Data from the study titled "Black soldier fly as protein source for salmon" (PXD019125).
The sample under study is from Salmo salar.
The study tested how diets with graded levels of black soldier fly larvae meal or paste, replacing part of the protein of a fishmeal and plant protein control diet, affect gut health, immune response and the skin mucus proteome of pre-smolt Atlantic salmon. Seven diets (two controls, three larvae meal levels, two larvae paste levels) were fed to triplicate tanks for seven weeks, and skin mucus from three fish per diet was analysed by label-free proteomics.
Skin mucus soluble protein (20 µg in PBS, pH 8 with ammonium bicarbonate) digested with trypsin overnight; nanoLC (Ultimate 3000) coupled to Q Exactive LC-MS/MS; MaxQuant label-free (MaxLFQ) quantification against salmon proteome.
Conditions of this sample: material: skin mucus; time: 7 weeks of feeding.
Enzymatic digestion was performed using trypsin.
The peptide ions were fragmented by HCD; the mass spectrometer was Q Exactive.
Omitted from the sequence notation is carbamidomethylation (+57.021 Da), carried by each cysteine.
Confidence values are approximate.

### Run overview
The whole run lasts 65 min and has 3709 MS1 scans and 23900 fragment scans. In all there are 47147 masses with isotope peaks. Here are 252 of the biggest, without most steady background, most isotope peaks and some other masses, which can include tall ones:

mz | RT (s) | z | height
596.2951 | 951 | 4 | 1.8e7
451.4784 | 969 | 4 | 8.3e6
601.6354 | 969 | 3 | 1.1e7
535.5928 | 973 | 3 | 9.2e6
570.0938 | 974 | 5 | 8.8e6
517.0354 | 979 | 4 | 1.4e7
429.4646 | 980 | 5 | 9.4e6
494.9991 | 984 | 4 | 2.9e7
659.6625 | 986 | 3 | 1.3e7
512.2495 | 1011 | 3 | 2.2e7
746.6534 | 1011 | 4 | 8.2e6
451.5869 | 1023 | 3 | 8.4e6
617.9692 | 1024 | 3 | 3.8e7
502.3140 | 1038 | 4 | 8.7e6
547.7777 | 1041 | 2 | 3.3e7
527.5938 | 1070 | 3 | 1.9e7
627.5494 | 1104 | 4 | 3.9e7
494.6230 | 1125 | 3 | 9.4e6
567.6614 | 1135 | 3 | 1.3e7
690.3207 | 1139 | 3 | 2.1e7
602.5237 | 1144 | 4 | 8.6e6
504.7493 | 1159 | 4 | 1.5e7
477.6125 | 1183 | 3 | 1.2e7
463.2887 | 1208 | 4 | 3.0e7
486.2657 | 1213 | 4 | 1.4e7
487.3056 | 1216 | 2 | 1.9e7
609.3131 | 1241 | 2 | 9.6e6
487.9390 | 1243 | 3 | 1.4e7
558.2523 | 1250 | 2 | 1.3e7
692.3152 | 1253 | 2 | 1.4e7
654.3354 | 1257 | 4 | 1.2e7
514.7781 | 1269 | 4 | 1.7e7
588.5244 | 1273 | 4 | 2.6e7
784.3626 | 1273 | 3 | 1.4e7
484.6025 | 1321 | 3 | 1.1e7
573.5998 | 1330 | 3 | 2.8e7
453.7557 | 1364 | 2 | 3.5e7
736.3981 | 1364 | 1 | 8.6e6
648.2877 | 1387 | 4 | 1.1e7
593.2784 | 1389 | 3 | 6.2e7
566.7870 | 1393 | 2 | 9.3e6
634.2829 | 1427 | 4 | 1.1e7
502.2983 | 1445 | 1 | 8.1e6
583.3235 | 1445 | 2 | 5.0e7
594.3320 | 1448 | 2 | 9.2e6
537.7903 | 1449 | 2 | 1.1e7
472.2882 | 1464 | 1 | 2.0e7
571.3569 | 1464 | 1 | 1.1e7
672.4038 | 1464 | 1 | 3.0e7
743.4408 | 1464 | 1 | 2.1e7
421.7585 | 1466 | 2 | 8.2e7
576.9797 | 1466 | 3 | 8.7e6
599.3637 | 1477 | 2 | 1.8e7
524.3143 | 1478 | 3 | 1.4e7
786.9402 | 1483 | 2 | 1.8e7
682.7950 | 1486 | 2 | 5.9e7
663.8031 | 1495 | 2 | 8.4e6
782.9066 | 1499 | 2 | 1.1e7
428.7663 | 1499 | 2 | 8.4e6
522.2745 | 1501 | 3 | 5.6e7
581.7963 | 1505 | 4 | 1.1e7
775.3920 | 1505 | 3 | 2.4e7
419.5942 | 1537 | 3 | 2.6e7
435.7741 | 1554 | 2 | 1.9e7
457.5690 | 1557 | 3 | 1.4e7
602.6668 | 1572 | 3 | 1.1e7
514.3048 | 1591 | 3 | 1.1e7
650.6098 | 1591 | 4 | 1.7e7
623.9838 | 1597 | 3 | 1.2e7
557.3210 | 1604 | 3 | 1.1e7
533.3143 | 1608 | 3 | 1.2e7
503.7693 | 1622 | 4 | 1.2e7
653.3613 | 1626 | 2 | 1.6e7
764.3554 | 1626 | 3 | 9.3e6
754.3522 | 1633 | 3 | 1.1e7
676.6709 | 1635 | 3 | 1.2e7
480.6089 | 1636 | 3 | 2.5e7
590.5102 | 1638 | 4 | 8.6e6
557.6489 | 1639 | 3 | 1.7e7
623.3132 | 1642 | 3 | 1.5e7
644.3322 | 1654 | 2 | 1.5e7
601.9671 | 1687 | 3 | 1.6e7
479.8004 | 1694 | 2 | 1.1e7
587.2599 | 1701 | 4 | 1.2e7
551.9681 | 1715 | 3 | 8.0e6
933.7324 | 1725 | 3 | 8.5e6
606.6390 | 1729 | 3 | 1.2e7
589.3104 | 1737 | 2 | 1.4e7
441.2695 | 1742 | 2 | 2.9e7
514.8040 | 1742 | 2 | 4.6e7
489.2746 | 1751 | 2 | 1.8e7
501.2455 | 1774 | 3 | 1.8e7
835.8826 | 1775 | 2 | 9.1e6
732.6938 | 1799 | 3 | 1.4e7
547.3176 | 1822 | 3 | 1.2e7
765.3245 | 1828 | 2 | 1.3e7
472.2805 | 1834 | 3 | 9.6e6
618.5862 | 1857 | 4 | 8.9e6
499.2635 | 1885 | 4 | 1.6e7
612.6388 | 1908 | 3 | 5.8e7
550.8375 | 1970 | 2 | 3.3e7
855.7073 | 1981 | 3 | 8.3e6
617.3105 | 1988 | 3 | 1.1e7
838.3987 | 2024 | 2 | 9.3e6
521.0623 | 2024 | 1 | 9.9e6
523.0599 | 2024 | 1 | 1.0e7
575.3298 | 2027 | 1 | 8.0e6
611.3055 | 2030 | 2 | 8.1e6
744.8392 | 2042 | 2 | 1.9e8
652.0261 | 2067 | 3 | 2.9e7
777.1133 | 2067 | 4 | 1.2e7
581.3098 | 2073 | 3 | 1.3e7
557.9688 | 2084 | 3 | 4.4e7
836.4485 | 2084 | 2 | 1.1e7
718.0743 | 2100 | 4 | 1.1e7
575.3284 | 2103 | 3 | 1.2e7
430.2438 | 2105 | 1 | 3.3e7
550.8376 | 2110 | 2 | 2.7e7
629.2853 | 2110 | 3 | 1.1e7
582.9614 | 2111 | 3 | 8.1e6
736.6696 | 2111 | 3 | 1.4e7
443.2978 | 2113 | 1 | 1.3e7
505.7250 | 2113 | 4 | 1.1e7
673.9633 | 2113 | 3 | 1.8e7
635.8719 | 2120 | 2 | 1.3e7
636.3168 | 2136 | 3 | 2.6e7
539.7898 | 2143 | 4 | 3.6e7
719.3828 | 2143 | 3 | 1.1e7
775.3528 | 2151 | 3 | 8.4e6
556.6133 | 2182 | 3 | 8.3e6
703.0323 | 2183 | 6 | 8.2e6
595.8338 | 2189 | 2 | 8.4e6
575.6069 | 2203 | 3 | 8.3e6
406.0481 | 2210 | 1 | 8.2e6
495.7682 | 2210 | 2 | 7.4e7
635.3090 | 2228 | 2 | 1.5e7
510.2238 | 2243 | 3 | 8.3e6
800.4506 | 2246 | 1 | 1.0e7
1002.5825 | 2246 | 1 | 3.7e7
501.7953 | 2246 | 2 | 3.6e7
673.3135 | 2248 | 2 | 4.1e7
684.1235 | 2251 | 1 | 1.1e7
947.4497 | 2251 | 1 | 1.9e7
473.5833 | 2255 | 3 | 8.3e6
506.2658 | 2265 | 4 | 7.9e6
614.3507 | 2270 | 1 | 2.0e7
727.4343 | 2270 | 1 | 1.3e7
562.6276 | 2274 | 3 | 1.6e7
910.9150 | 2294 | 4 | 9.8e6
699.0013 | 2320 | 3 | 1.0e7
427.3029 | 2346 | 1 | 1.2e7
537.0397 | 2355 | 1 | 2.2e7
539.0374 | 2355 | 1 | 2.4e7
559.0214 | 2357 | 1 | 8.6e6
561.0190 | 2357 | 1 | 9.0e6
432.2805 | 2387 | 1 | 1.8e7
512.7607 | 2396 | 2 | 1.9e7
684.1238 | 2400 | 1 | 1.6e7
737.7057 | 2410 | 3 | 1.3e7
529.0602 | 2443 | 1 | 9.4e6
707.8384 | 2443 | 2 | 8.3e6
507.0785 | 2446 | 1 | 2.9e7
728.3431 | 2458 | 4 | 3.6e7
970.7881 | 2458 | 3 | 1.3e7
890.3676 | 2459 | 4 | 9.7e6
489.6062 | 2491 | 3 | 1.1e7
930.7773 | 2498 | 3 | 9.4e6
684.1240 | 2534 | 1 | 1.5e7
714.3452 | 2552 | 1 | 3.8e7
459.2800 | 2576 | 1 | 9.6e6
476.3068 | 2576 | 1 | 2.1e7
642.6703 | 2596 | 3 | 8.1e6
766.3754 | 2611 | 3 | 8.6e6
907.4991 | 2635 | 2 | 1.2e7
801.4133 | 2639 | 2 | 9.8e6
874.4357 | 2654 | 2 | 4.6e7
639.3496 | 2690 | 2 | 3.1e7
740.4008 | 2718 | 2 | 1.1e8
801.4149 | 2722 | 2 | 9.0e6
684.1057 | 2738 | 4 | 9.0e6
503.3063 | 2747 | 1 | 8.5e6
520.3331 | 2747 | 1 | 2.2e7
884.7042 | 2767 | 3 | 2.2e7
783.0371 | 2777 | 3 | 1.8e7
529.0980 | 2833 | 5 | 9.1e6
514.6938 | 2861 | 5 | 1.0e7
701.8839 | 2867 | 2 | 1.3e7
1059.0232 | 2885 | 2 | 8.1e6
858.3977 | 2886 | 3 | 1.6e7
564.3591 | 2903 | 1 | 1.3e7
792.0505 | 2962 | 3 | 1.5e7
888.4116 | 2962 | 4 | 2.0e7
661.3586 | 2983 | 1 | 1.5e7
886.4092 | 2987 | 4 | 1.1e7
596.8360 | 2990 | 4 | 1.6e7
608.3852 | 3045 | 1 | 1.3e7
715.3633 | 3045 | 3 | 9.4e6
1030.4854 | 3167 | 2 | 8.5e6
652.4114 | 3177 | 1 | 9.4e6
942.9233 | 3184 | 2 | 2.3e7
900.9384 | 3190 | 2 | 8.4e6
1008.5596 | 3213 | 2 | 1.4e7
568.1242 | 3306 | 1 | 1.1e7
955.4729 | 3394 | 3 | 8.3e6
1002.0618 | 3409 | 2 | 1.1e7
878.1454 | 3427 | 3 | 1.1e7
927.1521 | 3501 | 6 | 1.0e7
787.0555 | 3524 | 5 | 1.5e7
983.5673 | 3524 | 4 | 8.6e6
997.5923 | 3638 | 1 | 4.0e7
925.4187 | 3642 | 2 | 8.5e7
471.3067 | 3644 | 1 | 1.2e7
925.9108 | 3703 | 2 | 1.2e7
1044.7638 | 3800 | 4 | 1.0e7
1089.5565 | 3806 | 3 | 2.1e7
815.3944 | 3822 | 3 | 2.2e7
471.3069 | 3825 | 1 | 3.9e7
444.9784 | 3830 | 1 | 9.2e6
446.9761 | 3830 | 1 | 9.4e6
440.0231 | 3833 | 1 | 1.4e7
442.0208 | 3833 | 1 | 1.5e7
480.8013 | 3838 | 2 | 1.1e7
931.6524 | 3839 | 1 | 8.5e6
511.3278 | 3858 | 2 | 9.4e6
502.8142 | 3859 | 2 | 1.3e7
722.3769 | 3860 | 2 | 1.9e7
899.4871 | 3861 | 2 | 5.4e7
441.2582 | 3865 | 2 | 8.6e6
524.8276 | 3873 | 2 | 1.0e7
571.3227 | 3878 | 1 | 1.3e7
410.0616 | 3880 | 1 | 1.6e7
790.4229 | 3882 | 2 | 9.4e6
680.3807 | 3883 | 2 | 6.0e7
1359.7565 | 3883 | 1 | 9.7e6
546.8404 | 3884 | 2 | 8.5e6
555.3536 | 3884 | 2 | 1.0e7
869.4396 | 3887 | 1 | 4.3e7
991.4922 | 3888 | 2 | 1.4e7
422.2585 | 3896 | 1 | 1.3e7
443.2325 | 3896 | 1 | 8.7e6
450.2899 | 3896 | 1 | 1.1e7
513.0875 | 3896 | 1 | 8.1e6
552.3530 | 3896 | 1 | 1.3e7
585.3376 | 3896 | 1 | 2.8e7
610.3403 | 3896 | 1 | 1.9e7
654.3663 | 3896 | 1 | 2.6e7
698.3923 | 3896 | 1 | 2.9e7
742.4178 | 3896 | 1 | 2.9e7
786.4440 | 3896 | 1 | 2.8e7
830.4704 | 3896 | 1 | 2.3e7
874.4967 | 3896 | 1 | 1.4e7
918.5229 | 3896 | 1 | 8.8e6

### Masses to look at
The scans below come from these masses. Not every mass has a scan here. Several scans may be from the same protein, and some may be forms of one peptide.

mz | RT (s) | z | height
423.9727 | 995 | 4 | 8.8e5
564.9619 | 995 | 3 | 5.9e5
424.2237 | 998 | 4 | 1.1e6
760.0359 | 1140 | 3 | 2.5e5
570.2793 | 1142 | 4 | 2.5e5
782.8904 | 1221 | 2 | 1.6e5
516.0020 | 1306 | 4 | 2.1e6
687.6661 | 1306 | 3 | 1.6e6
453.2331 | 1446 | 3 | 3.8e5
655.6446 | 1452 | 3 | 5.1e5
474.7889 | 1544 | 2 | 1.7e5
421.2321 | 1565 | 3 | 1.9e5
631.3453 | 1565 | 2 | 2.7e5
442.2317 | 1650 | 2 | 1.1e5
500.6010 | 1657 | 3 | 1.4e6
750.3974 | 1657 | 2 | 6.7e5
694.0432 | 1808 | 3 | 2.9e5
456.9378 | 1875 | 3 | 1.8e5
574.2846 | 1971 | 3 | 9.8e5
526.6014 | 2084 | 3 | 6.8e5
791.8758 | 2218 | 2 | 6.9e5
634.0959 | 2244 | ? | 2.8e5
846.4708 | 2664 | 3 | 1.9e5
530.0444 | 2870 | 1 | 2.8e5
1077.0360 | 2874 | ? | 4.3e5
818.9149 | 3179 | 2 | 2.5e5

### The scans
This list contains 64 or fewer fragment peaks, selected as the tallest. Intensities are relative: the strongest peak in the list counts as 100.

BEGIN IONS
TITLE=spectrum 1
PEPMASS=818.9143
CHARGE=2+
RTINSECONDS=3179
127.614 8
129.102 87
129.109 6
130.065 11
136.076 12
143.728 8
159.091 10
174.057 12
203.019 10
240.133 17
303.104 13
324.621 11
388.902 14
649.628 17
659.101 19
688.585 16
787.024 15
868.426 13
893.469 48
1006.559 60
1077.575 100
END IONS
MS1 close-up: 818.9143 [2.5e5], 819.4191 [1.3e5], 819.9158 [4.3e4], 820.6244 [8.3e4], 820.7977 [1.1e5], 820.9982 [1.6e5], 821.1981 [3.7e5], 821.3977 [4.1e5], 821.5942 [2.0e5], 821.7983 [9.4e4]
Peptide matches:
1. (ac)-MEEKALEVYDVIR (likely)
Protein: Cytosolic iron-sulfur assembly component 2A (ciao2a, A0A1S3KLC2), if the peptide is right
Peak assignments:
m/z 1077.575: y9
m/z 1006.559: y8
m/z 893.469: y7
m/z 303.104: b2
m/z 136.076: imm Y
m/z 174.057: b1

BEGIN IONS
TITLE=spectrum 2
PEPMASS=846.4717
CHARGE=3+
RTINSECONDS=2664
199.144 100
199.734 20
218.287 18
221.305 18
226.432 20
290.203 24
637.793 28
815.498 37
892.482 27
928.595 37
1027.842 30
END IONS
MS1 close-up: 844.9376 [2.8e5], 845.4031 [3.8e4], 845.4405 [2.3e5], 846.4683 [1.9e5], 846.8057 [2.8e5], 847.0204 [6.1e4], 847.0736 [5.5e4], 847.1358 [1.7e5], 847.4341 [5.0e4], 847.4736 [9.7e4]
Peptide matches:
1. VVAPTISSPVCQEQLIEAGKLVAK (possible)
Protein: Talin-1 isoform X1 (tln1, A0ABM3CSR7), if the peptide is right
Peak assignments:
m/z 199.144: b2
m/z 815.498: y8
m/z 928.595: y9

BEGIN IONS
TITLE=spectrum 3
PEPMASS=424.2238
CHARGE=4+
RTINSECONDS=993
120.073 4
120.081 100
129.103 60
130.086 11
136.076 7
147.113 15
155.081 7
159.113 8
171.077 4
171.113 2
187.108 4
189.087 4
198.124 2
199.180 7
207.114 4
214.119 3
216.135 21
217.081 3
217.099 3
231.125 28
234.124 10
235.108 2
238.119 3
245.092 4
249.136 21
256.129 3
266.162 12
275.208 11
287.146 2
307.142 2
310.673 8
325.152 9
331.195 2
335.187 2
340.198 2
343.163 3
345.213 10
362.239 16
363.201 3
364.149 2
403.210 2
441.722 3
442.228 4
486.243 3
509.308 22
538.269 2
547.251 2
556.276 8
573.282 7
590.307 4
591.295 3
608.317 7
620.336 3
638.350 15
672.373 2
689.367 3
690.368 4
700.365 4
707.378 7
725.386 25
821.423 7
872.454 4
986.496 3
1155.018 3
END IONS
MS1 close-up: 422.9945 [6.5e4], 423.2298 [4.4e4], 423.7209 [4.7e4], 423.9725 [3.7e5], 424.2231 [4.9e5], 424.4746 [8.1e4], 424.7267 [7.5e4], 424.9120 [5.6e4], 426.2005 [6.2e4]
Peptide matches:
1. KHPGTSVNFSEFSKK picked at isotope +1 (confident)
Protein: High mobility group protein B2 (LOC106602389, A0A1S3REB9)
Peak assignments:
m/z 120.081: imm F
m/z 129.103: y1-H2O
m/z 725.386: y6
m/z 509.308: y4
m/z 216.135: internal SK
m/z 249.136: b2-NH3
m/z 362.239: y3
m/z 147.113: y1
m/z 638.350: y5
m/z 266.162: b2
m/z 275.208: y2
m/z 130.086: y1-NH3
m/z 345.213: y3-NH3
m/z 556.276: internal PGTSVN
m/z 159.113: internal SV-CO
m/z 310.673: y5-H2O++
m/z 608.317: b6
m/z 707.378: b7
m/z 821.423: b8
m/z 155.081: internal PG
m/z 189.087: internal TS
m/z 442.228: internal PGTSV
m/z 872.454: y7
m/z 590.307: b6-H2O
m/z 207.114: internal FS-CO
m/z 171.077: internal TS-H2O
m/z 187.108: internal SV
m/z 690.368: b7-NH3
m/z 343.163: internal PGTS
m/z 217.081: internal SE
m/z 217.099: internal FS-H2O
m/z 214.119: internal VN
m/z 363.201: y6++
m/z 256.129: internal PGT
m/z 591.295: b6-NH3
m/z 986.496: y8
m/z 620.336: y5-H2O
m/z 689.367: b7-H2O
m/z 238.119: internal PGT-H2O
m/z 235.108: internal FS
m/z 403.210: b4-NH3
m/z 198.124: internal SK-H2O
m/z 364.149: internal FSE

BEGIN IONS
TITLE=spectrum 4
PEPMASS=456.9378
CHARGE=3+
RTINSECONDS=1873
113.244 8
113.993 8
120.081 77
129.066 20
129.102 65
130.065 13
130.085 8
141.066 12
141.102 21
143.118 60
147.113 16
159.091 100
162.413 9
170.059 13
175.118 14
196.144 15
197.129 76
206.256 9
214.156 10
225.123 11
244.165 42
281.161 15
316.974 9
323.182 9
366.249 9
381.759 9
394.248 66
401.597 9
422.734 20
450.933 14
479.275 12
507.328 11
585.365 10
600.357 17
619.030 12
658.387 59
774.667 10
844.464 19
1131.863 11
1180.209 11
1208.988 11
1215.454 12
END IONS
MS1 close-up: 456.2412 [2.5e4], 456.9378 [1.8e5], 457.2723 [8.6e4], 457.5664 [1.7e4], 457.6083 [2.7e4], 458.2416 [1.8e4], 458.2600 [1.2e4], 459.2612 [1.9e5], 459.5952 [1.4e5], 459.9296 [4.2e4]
Peptide matches:
1. QLGLLWGKQTPK (probable)
Protein: High mobility group protein B2 (LOC106602389, A0A1S3REB9)
Peak assignments:
m/z 159.091: imm W
m/z 394.248: b4-H2O
m/z 129.102: y1-H2O
m/z 658.387: y6
m/z 244.165: y2
m/z 422.734: y7++
m/z 844.464: y7
m/z 147.113: y1
m/z 281.161: b3-H2O
m/z 450.933: prec-H2O+++
m/z 479.275: y8++
m/z 225.123: b2-NH3
m/z 507.328: b5-H2O
m/z 214.156: a2
m/z 130.085: y1-NH3

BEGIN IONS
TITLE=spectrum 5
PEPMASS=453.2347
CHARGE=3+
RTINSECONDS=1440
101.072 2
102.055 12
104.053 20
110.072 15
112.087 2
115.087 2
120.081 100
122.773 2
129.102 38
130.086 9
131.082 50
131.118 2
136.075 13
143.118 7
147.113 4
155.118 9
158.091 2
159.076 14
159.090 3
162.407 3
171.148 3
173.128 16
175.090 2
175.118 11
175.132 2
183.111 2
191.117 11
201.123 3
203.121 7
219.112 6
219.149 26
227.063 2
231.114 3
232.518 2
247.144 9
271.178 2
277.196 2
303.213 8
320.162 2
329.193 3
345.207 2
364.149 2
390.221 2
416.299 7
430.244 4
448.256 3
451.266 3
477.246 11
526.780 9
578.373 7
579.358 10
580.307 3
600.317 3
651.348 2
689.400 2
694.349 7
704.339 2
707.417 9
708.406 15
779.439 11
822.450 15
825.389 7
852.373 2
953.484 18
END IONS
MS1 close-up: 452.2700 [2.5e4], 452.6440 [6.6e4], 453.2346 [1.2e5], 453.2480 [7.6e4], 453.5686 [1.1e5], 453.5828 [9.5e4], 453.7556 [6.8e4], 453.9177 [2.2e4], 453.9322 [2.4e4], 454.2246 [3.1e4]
Peptide matches:
1. SAFVMDEFKRK (confident)
Protein: Elongation factor 1-gamma (EF1G, B9EMD4)
Peak assignments:
m/z 120.081: imm F
m/z 131.082: a2
m/z 129.102: y1-H2O
m/z 219.149: internal FV-CO
m/z 104.053: imm M
m/z 953.484: y7
m/z 822.450: y6
m/z 159.076: b2
m/z 102.055: imm E
m/z 477.246: y7++
m/z 191.117: internal AF-CO
m/z 526.780: y8++
m/z 247.144: internal FV
m/z 707.417: y5
m/z 130.086: y1-NH3
m/z 303.213: y2
m/z 578.373: y4
m/z 203.121: internal VM-CO
m/z 219.112: internal AF
m/z 147.113: y1
m/z 600.317: y9++
m/z 231.114: internal VM
m/z 345.207: y5-H2O++
m/z 112.087: imm R-NH3
Probable second peptide in the scan: KAFTMAEYLRK (3+), giving y3 416.299, b4 448.256, y4 579.358, y5 708.406, y6 779.439

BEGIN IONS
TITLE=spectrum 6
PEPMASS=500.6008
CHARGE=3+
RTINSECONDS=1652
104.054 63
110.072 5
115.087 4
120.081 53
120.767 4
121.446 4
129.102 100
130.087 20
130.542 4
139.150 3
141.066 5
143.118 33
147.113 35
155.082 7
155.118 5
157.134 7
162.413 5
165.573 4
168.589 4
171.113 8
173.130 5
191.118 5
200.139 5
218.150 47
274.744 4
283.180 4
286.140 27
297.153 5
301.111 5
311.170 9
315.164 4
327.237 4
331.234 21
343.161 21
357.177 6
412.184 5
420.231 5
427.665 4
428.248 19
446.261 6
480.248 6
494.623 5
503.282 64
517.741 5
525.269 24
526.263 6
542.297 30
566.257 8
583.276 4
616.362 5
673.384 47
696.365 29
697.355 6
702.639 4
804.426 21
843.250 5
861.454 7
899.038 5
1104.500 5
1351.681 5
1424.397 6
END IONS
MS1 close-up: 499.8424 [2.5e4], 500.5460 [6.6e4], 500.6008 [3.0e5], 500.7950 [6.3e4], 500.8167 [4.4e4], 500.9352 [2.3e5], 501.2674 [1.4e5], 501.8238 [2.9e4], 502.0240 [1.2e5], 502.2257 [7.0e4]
Peptide matches:
1. IKADNPGMGIGDIAK (confident)
Protein: High mobility group protein B2 (LOC106602389, A0A1S3REB9)
Peak assignments:
m/z 129.102: y1-H2O
m/z 503.282: y5
m/z 104.054: imm M
m/z 673.384: y7
m/z 218.150: y2
m/z 147.113: y1
m/z 143.118: internal GI-CO
m/z 542.297: b5
m/z 696.365: b7
m/z 286.140: internal IGD
m/z 525.269: b5-NH3
m/z 804.426: y8
m/z 343.161: internal GIGD
m/z 331.234: y3
m/z 130.087: y1-NH3
m/z 428.248: b4
m/z 311.170: b6-H2O++
m/z 171.113: internal GI
m/z 861.454: y9
m/z 155.082: internal PG
m/z 446.261: y4
m/z 357.177: internal GDIA
m/z 616.362: y6
m/z 200.139: y2-H2O
m/z 315.164: internal KAD

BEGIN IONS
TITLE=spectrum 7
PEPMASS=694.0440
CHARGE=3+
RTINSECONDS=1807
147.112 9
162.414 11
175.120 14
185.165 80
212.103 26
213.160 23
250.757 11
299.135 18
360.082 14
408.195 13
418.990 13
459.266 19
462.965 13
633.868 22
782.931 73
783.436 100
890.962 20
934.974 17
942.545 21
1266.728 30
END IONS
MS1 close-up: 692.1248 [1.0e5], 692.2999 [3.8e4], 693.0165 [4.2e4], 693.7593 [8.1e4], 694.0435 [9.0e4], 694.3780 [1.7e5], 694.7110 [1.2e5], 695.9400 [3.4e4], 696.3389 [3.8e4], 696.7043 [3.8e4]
Peptide matches:
1. VLSTDPNSPNLKNQLAAAAR (probable)
Protein: Talin-1 isoform X1 (tln1, A0ABM3CSR7)
Peak assignments:
m/z 783.436: y15++ 13C
m/z 185.165: a2
m/z 782.931: y15++
m/z 1266.728: y12
m/z 212.103: internal PN
m/z 213.160: b2
m/z 633.868: y12++
m/z 942.545: y9
m/z 890.962: y17++
m/z 459.266: y5
m/z 299.135: internal PNS
m/z 175.120: y1

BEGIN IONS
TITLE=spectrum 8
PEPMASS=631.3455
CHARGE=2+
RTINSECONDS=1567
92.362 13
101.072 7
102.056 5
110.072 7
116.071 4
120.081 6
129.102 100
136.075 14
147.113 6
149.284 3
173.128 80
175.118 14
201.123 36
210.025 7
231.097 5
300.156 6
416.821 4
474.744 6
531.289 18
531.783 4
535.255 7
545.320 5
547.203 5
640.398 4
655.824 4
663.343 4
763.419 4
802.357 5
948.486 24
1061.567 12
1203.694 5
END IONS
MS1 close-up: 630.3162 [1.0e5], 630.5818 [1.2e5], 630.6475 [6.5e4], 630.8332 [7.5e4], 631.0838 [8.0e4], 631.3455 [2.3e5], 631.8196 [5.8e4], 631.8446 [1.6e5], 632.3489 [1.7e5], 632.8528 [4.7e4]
Peptide matches:
1. TVLGEVKLCDK (confident)
Protein: Elongation factor 1-gamma (EF1G, B9EMD4)
Peak assignments:
m/z 129.102: y1-H2O
m/z 173.128: a2
m/z 201.123: b2
m/z 948.486: y8
m/z 531.289: y9++
m/z 1061.567: y9
m/z 535.255: y4
m/z 300.156: internal LGE
m/z 147.113: y1
m/z 474.744: y8++
m/z 102.056: imm E
m/z 663.343: y5

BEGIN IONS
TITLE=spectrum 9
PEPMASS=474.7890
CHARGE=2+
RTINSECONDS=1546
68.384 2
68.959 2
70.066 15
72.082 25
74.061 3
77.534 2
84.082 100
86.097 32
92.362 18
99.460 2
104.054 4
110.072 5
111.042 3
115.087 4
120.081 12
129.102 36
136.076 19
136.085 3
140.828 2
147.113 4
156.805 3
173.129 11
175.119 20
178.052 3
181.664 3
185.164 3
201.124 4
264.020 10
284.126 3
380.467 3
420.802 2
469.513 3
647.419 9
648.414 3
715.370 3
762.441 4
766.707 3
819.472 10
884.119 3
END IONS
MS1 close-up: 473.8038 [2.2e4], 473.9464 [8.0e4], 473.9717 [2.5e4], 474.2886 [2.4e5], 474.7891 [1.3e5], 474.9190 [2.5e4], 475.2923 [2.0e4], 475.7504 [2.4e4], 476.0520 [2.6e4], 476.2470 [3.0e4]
Peptide matches: no confident match

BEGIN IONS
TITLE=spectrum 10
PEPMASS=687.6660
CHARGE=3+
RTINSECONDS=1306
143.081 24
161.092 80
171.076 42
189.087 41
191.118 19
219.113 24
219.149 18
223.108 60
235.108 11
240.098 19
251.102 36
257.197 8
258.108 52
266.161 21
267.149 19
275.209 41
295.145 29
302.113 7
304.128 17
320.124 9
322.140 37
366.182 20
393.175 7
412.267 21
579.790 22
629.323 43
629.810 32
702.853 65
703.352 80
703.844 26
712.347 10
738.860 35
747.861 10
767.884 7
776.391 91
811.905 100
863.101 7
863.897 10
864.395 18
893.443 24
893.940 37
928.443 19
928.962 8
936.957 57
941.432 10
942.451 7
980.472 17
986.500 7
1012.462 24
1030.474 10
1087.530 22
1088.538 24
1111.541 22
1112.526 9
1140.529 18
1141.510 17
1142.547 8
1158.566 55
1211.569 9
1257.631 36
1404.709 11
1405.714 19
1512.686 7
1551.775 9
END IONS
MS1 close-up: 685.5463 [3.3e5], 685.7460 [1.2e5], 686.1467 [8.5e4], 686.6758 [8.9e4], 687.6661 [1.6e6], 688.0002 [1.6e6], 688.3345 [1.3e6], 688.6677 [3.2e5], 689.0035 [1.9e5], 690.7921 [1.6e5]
Peptide matches:
1. TSSYAFFVATCREEHKK (confident)
Protein: High mobility group protein B2 (LOC106602389, A0A1S3REB9)
Peak assignments:
m/z 811.905: y13++
m/z 776.391: y12++
m/z 703.352: y11++ 13C
m/z 161.092: a2
m/z 702.853: y11++
m/z 223.108: internal SY-CO
m/z 936.957: y15++
m/z 1158.566: y9
m/z 258.108: b3-H2O
m/z 629.323: y10++
m/z 171.076: b2-H2O
m/z 275.209: y2
m/z 189.087: b2
m/z 893.940: y14++ 13C
m/z 322.140: internal SYA
m/z 251.102: internal SY
m/z 1257.631: y10
m/z 295.145: internal FF
m/z 219.113: internal AF
m/z 1088.538: y8 13C
m/z 893.443: y14++
m/z 579.790: y9++
m/z 1087.530: y8
m/z 412.267: y3
m/z 266.161: internal HK
m/z 366.182: internal AFF
m/z 267.149: internal FF-CO
m/z 1405.714: y11 13C
m/z 191.118: internal AF-CO
m/z 928.443: y15-NH3++
m/z 980.472: y16++
m/z 304.128: internal SYA-H2O
m/z 1404.709: y11
m/z 235.108: internal YA
m/z 1551.775: y12
m/z 257.197: y2-H2O
m/z 767.884: y12-NH3++

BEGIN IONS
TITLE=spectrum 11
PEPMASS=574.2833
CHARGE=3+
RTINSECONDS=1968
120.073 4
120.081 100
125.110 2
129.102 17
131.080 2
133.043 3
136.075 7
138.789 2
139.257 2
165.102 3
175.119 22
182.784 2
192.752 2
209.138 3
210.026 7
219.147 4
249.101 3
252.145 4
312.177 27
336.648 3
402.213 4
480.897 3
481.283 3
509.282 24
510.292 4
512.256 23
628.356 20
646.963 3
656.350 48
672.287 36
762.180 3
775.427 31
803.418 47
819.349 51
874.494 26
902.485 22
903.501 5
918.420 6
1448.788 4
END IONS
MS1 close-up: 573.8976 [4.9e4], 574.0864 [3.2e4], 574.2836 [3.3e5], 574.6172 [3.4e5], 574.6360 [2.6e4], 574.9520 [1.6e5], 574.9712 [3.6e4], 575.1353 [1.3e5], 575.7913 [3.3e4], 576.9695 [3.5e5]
Peptide matches:
1. RPPSAFFVFCAEHR (confident)
Protein: High mobility group protein B2 (LOC106602389, A0A1S3REB9)
Peak assignments:
m/z 120.081: imm F
m/z 819.349: y6
m/z 656.350: b6
m/z 803.418: b7
m/z 672.287: y5
m/z 775.427: a7
m/z 312.177: y2
m/z 874.494: a8
m/z 509.282: b5
m/z 512.256: y4
m/z 175.119: y1
m/z 902.485: b8
m/z 628.356: a6
m/z 918.420: y7
m/z 402.213: b7++
m/z 336.648: y5++
m/z 481.283: a5
m/z 133.043: imm C(cam)

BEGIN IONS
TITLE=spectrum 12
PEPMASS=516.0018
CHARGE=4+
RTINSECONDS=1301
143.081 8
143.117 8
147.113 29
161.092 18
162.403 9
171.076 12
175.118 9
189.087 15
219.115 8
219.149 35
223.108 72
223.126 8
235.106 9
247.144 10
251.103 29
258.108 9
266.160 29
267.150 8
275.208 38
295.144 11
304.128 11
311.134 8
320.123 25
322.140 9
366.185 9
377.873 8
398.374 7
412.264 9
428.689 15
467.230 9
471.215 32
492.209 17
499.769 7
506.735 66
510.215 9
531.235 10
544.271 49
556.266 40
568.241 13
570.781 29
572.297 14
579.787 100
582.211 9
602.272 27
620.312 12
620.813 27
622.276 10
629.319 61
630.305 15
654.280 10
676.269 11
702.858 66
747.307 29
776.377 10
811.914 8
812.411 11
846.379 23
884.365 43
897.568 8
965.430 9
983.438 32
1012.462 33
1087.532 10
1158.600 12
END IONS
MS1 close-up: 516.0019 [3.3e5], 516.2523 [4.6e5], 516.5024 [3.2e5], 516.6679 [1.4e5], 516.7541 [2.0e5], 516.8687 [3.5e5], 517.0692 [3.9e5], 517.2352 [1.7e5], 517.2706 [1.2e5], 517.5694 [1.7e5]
Same neutral mass as scan 10, in a different charge state and at about the same time. Recurring here: that scan's y2, y3, y8, y9++, y10++, y11++, y12++ and y13++.
Peptide matches:
1. TSSYAFFVATCREEHKK (confident)
Protein: High mobility group protein B2 (LOC106602389, A0A1S3REB9)
Peak assignments:
m/z 579.787: y9++
m/z 702.858: y11++
m/z 629.319: y10++
m/z 544.271: y8++
m/z 275.208: y2
m/z 570.781: y9-H2O++
m/z 147.113: y1
m/z 620.813: y10-NH3++
m/z 161.092: a2
m/z 492.209: b5-H2O
m/z 189.087: b2
m/z 171.076: b2-H2O
m/z 620.312: y10-H2O++
m/z 812.411: y13++ 13C
m/z 304.128: internal SYA-H2O
m/z 1087.532: y8
m/z 776.377: y12++
m/z 412.264: y3
m/z 258.108: b3-H2O
m/z 510.215: b5
m/z 322.140: internal SYA
m/z 811.914: y13++

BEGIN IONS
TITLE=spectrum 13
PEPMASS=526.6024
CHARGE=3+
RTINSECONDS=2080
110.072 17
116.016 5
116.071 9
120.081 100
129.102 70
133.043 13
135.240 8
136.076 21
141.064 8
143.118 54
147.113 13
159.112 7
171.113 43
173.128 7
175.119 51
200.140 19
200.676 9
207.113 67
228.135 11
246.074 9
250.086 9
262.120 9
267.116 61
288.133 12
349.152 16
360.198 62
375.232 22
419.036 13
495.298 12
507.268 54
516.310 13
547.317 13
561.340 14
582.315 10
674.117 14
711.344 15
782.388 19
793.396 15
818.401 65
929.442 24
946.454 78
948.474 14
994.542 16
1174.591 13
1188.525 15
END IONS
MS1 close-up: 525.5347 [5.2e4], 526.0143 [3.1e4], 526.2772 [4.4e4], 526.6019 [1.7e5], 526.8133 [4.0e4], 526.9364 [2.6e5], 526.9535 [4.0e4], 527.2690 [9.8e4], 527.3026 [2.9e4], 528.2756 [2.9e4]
Peptide matches: no reliable match

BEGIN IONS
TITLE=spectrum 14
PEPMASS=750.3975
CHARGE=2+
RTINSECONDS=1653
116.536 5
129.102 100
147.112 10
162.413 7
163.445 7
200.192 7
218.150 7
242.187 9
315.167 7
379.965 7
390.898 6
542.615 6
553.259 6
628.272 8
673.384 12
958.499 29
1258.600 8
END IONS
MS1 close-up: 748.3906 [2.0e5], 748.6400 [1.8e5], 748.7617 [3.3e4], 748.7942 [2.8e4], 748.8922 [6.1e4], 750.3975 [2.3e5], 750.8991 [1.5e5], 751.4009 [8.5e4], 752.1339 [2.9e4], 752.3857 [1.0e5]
The same neutral mass as scan 6, at another charge and at about the same time. The peaks in common include that scan's y1, y2 and y7.
Peptide matches:
1. IKADNPGMGIGDIAK (probable)
Protein: High mobility group protein B2 (LOC106602389, A0A1S3REB9)
Peak assignments:
m/z 129.102: y1-H2O
m/z 958.499: y10
m/z 673.384: y7
m/z 147.112: y1
m/z 242.187: b2
m/z 1258.600: y13
m/z 218.150: y2
m/z 315.167: internal KAD

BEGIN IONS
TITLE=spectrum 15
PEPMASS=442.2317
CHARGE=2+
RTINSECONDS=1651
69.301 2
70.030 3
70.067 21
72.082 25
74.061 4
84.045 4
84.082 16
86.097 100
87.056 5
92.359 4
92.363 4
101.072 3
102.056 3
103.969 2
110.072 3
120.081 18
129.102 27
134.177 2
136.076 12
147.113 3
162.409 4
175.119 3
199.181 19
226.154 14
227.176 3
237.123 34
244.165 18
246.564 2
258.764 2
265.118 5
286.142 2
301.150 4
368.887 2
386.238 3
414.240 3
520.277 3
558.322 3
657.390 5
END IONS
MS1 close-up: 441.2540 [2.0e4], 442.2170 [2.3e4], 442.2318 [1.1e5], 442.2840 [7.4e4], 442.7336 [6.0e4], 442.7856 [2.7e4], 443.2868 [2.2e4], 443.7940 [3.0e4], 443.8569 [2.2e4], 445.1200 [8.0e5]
Peptide matches:
1. TYVEFPK (possible)
Protein: ATP synthase peripheral stalk subunit F6, mitochondrial (LOC106581902, A0A1S3NX45), if the peptide is right
Peak assignments:
m/z 237.123: a2
m/z 129.102: y1-H2O
m/z 72.082: imm V
m/z 70.067: imm P
m/z 120.081: imm F
m/z 244.165: y2
m/z 84.082: imm K-NH3
m/z 226.154: y2-H2O
m/z 136.076: imm Y
m/z 265.118: b2
m/z 74.061: a1
m/z 84.045: imm E-H2O
m/z 102.056: imm E
m/z 520.277: y4
m/z 147.113: y1

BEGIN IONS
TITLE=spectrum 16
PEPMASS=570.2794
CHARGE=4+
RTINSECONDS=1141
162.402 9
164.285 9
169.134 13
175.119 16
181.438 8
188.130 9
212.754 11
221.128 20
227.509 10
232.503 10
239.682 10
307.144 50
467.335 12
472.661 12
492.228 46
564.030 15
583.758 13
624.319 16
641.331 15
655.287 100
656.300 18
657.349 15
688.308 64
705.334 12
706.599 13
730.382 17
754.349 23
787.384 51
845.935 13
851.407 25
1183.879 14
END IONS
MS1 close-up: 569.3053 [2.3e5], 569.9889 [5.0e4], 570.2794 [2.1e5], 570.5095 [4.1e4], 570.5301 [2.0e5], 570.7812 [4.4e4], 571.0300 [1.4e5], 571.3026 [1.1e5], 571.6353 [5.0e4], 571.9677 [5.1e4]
Peptide matches:
1. NAKDCVVPKAENTPVYGQCK (probable)
Protein: Fetuin B (fetub, A0A1S3KK24)
Peak assignments:
m/z 655.287: y5
m/z 688.308: b6
m/z 787.384: b7
m/z 307.144: y2
m/z 492.228: y4
m/z 851.407: y7
m/z 754.349: y6

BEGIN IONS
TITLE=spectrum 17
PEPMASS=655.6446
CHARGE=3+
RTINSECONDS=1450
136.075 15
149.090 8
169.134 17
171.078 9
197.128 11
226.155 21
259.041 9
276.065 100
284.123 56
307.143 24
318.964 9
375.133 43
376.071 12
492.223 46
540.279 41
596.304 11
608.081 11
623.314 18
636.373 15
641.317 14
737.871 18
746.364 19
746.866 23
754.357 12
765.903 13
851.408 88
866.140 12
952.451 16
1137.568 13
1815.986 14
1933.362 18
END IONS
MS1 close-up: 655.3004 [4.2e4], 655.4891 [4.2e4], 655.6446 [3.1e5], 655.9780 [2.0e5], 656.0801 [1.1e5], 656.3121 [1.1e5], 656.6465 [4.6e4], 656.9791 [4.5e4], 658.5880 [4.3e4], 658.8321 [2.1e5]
Against scan 16, this peptide measures about 313.18 Da lighter. Recurring here: scan 16's y2, y4, y6 and y7. Shifted by that mass: scan 16's b6 to 375.133 (b3 here).
Peptide matches:
1. DCVVPKAENTPVYGQCK (confident)
Protein: Fetuin B (fetub, A0A1S3KK24)
Peak assignments:
m/z 276.065: b2
m/z 851.408: y7
m/z 492.223: y4
m/z 375.133: b3
m/z 540.279: internal PKAEN
m/z 307.143: y2
m/z 746.866: y13++ 13C
m/z 226.155: internal PK
m/z 746.364: y13++
m/z 169.134: internal VP-CO
m/z 952.451: y8
m/z 136.075: imm Y
m/z 754.357: y6
m/z 197.128: internal VP

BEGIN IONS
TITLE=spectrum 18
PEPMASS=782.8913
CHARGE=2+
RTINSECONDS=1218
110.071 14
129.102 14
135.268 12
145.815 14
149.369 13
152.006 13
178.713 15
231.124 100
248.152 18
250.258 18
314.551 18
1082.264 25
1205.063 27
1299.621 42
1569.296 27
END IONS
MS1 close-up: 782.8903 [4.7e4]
Peptide matches:
1. KHPGTSVNFSEFSK (possible)
Protein: High mobility group protein B2 (LOC106602389, A0A1S3REB9), if the peptide is right
Peak assignments:
m/z 1299.621: y12
m/z 248.152: b2-H2O
m/z 129.102: y1-H2O
m/z 110.071: imm H

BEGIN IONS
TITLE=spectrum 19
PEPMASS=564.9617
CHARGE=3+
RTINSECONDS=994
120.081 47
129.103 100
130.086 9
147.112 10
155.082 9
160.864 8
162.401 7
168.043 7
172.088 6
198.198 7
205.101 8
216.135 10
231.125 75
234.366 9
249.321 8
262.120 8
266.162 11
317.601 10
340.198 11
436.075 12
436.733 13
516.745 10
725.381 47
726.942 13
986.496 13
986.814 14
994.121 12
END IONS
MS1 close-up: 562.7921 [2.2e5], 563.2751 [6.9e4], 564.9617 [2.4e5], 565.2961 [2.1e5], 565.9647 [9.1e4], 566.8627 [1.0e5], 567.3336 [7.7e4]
Peptide matches:
1. KHPGTSVNFSEFSKK (probable)
Protein: High mobility group protein B2 (LOC106602389, A0A1S3REB9)
Peak assignments:
m/z 129.103: y1-H2O
m/z 725.381: y6
m/z 120.081: imm F
m/z 986.496: y8
m/z 436.733: y7++
m/z 266.162: b2
m/z 147.112: y1
m/z 130.086: y1-NH3

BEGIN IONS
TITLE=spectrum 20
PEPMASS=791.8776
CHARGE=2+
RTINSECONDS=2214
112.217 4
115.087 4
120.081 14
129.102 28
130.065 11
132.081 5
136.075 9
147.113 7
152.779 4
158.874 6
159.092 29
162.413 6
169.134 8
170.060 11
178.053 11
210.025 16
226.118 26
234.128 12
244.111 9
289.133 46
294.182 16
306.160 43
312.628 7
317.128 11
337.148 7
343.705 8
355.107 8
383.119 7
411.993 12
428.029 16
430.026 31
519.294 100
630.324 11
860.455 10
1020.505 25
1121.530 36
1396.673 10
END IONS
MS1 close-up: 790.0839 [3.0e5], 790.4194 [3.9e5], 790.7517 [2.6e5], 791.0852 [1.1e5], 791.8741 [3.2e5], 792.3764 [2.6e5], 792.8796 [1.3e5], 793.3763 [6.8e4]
Peptide matches:
1. WFQTCVNQPQFK (confident)
Protein: Elongation factor 1-gamma (EF1G, B9EMD4)
Peak assignments:
m/z 519.294: y4
m/z 306.160: a2
m/z 159.092: imm W
m/z 129.102: y1-H2O
m/z 226.118: internal QP
m/z 1020.505: y8
m/z 294.182: y2
m/z 120.081: imm F
m/z 630.324: y5-NH3
m/z 1396.673: y11
m/z 147.113: y1

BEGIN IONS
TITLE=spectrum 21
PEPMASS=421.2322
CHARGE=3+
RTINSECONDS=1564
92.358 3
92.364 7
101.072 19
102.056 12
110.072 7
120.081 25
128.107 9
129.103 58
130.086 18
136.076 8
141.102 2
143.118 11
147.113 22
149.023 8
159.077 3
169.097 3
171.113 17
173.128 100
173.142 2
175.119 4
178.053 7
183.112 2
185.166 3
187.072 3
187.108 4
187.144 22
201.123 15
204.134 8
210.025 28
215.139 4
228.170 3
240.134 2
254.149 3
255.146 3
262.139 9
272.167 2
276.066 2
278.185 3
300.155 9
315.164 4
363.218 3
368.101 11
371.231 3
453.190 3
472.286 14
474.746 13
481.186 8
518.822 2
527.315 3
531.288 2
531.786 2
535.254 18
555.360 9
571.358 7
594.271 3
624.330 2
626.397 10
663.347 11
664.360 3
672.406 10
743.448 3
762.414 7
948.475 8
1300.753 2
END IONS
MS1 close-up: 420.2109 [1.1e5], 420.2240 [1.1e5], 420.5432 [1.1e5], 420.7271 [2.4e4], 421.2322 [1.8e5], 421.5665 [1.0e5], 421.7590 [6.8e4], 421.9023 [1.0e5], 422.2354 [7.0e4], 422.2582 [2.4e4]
The same neutral mass as scan 8, in a different charge state and at about the same time. Recurring here: scan 8's b2, y1, y4, y5, y8, y8++ and y9++.
Peptide matches:
1. TVLGEVKLCDK (confident)
Protein: Elongation factor 1-gamma (EF1G, B9EMD4)
Peak assignments:
m/z 173.128: a2
m/z 129.103: y1-H2O
m/z 147.113: y1
m/z 535.254: y4
m/z 130.086: y1-NH3
m/z 201.123: b2
m/z 474.746: y8++
m/z 102.056: imm E
m/z 663.347: y5
m/z 300.155: internal LGE
m/z 262.139: y2
m/z 948.475: y8
m/z 762.414: y6
m/z 371.231: b4
m/z 183.112: b2-H2O
m/z 531.786: y9++ 13C
m/z 531.288: y9++

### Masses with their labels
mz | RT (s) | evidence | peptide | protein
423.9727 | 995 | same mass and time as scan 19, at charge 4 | KHPGTSVNFSEFSKK | High mobility group protein B2 (A0A1S3REB9)
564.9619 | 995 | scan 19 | KHPGTSVNFSEFSKK | High mobility group protein B2 (A0A1S3REB9)
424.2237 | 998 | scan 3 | KHPGTSVNFSEFSKK picked at isotope +1 | High mobility group protein B2 (A0A1S3REB9)
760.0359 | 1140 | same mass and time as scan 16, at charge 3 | NAKDCVVPKAENTPVYGQCK | fetub
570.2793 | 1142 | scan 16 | NAKDCVVPKAENTPVYGQCK | fetub
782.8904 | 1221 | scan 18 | KHPGTSVNFSEFSK (uncertain) | High mobility group protein B2 (A0A1S3REB9), if the peptide is right
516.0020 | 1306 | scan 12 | TSSYAFFVATCREEHKK | High mobility group protein B2 (A0A1S3REB9)
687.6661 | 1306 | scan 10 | TSSYAFFVATCREEHKK | High mobility group protein B2 (A0A1S3REB9)
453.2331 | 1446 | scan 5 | SAFVMDEFKRK | EF1G
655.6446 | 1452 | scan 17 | DCVVPKAENTPVYGQCK | fetub
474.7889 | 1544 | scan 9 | no label | -
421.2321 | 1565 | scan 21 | TVLGEVKLCDK | EF1G
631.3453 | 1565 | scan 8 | TVLGEVKLCDK | EF1G
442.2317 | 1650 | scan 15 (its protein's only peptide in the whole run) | TYVEFPK (uncertain) | ATP synthase peripheral stalk subunit F6, mitochondrial (A0A1S3NX45), if the peptide is right (rests on one peptide)
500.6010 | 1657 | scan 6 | IKADNPGMGIGDIAK | High mobility group protein B2 (A0A1S3REB9)
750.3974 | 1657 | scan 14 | IKADNPGMGIGDIAK | High mobility group protein B2 (A0A1S3REB9)
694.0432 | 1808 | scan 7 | VLSTDPNSPNLKNQLAAAAR | tln1
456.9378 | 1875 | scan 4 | QLGLLWGKQTPK | High mobility group protein B2 (A0A1S3REB9)
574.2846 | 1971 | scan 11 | RPPSAFFVFCAEHR | High mobility group protein B2 (A0A1S3REB9)
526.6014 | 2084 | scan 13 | no label | -
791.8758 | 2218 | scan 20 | WFQTCVNQPQFK | EF1G
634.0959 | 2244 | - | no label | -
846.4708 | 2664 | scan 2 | VVAPTISSPVCQEQLIEAGKLVAK (uncertain) | tln1, if the peptide is right
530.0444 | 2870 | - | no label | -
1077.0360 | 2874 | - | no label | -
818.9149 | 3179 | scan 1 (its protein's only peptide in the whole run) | (ac)-MEEKALEVYDVIR (uncertain) | ciao2a, if the peptide is right (rests on one peptide)

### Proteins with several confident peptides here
- Scans 3, 4, 6, 10, 11, 12, 14 and 19: 5 peptides of High mobility group protein B2 (LOC106602389, A0A1S3REB9). These scans cover residues 37-68, 123-136 and 139-165 of its 238 residues. Scan 18 may belong here too.
- Scans 5, 8, 20 and 21: 3 peptides of Elongation factor 1-gamma (EF1G, B9EMD4). These scans cover residues 190-212 and 294-304 of its 445 residues.
- Scans 16 and 17: 2 peptides of Fetuin B (fetub, A0A1S3KK24). These scans cover residues 93-112 of its 515 residues.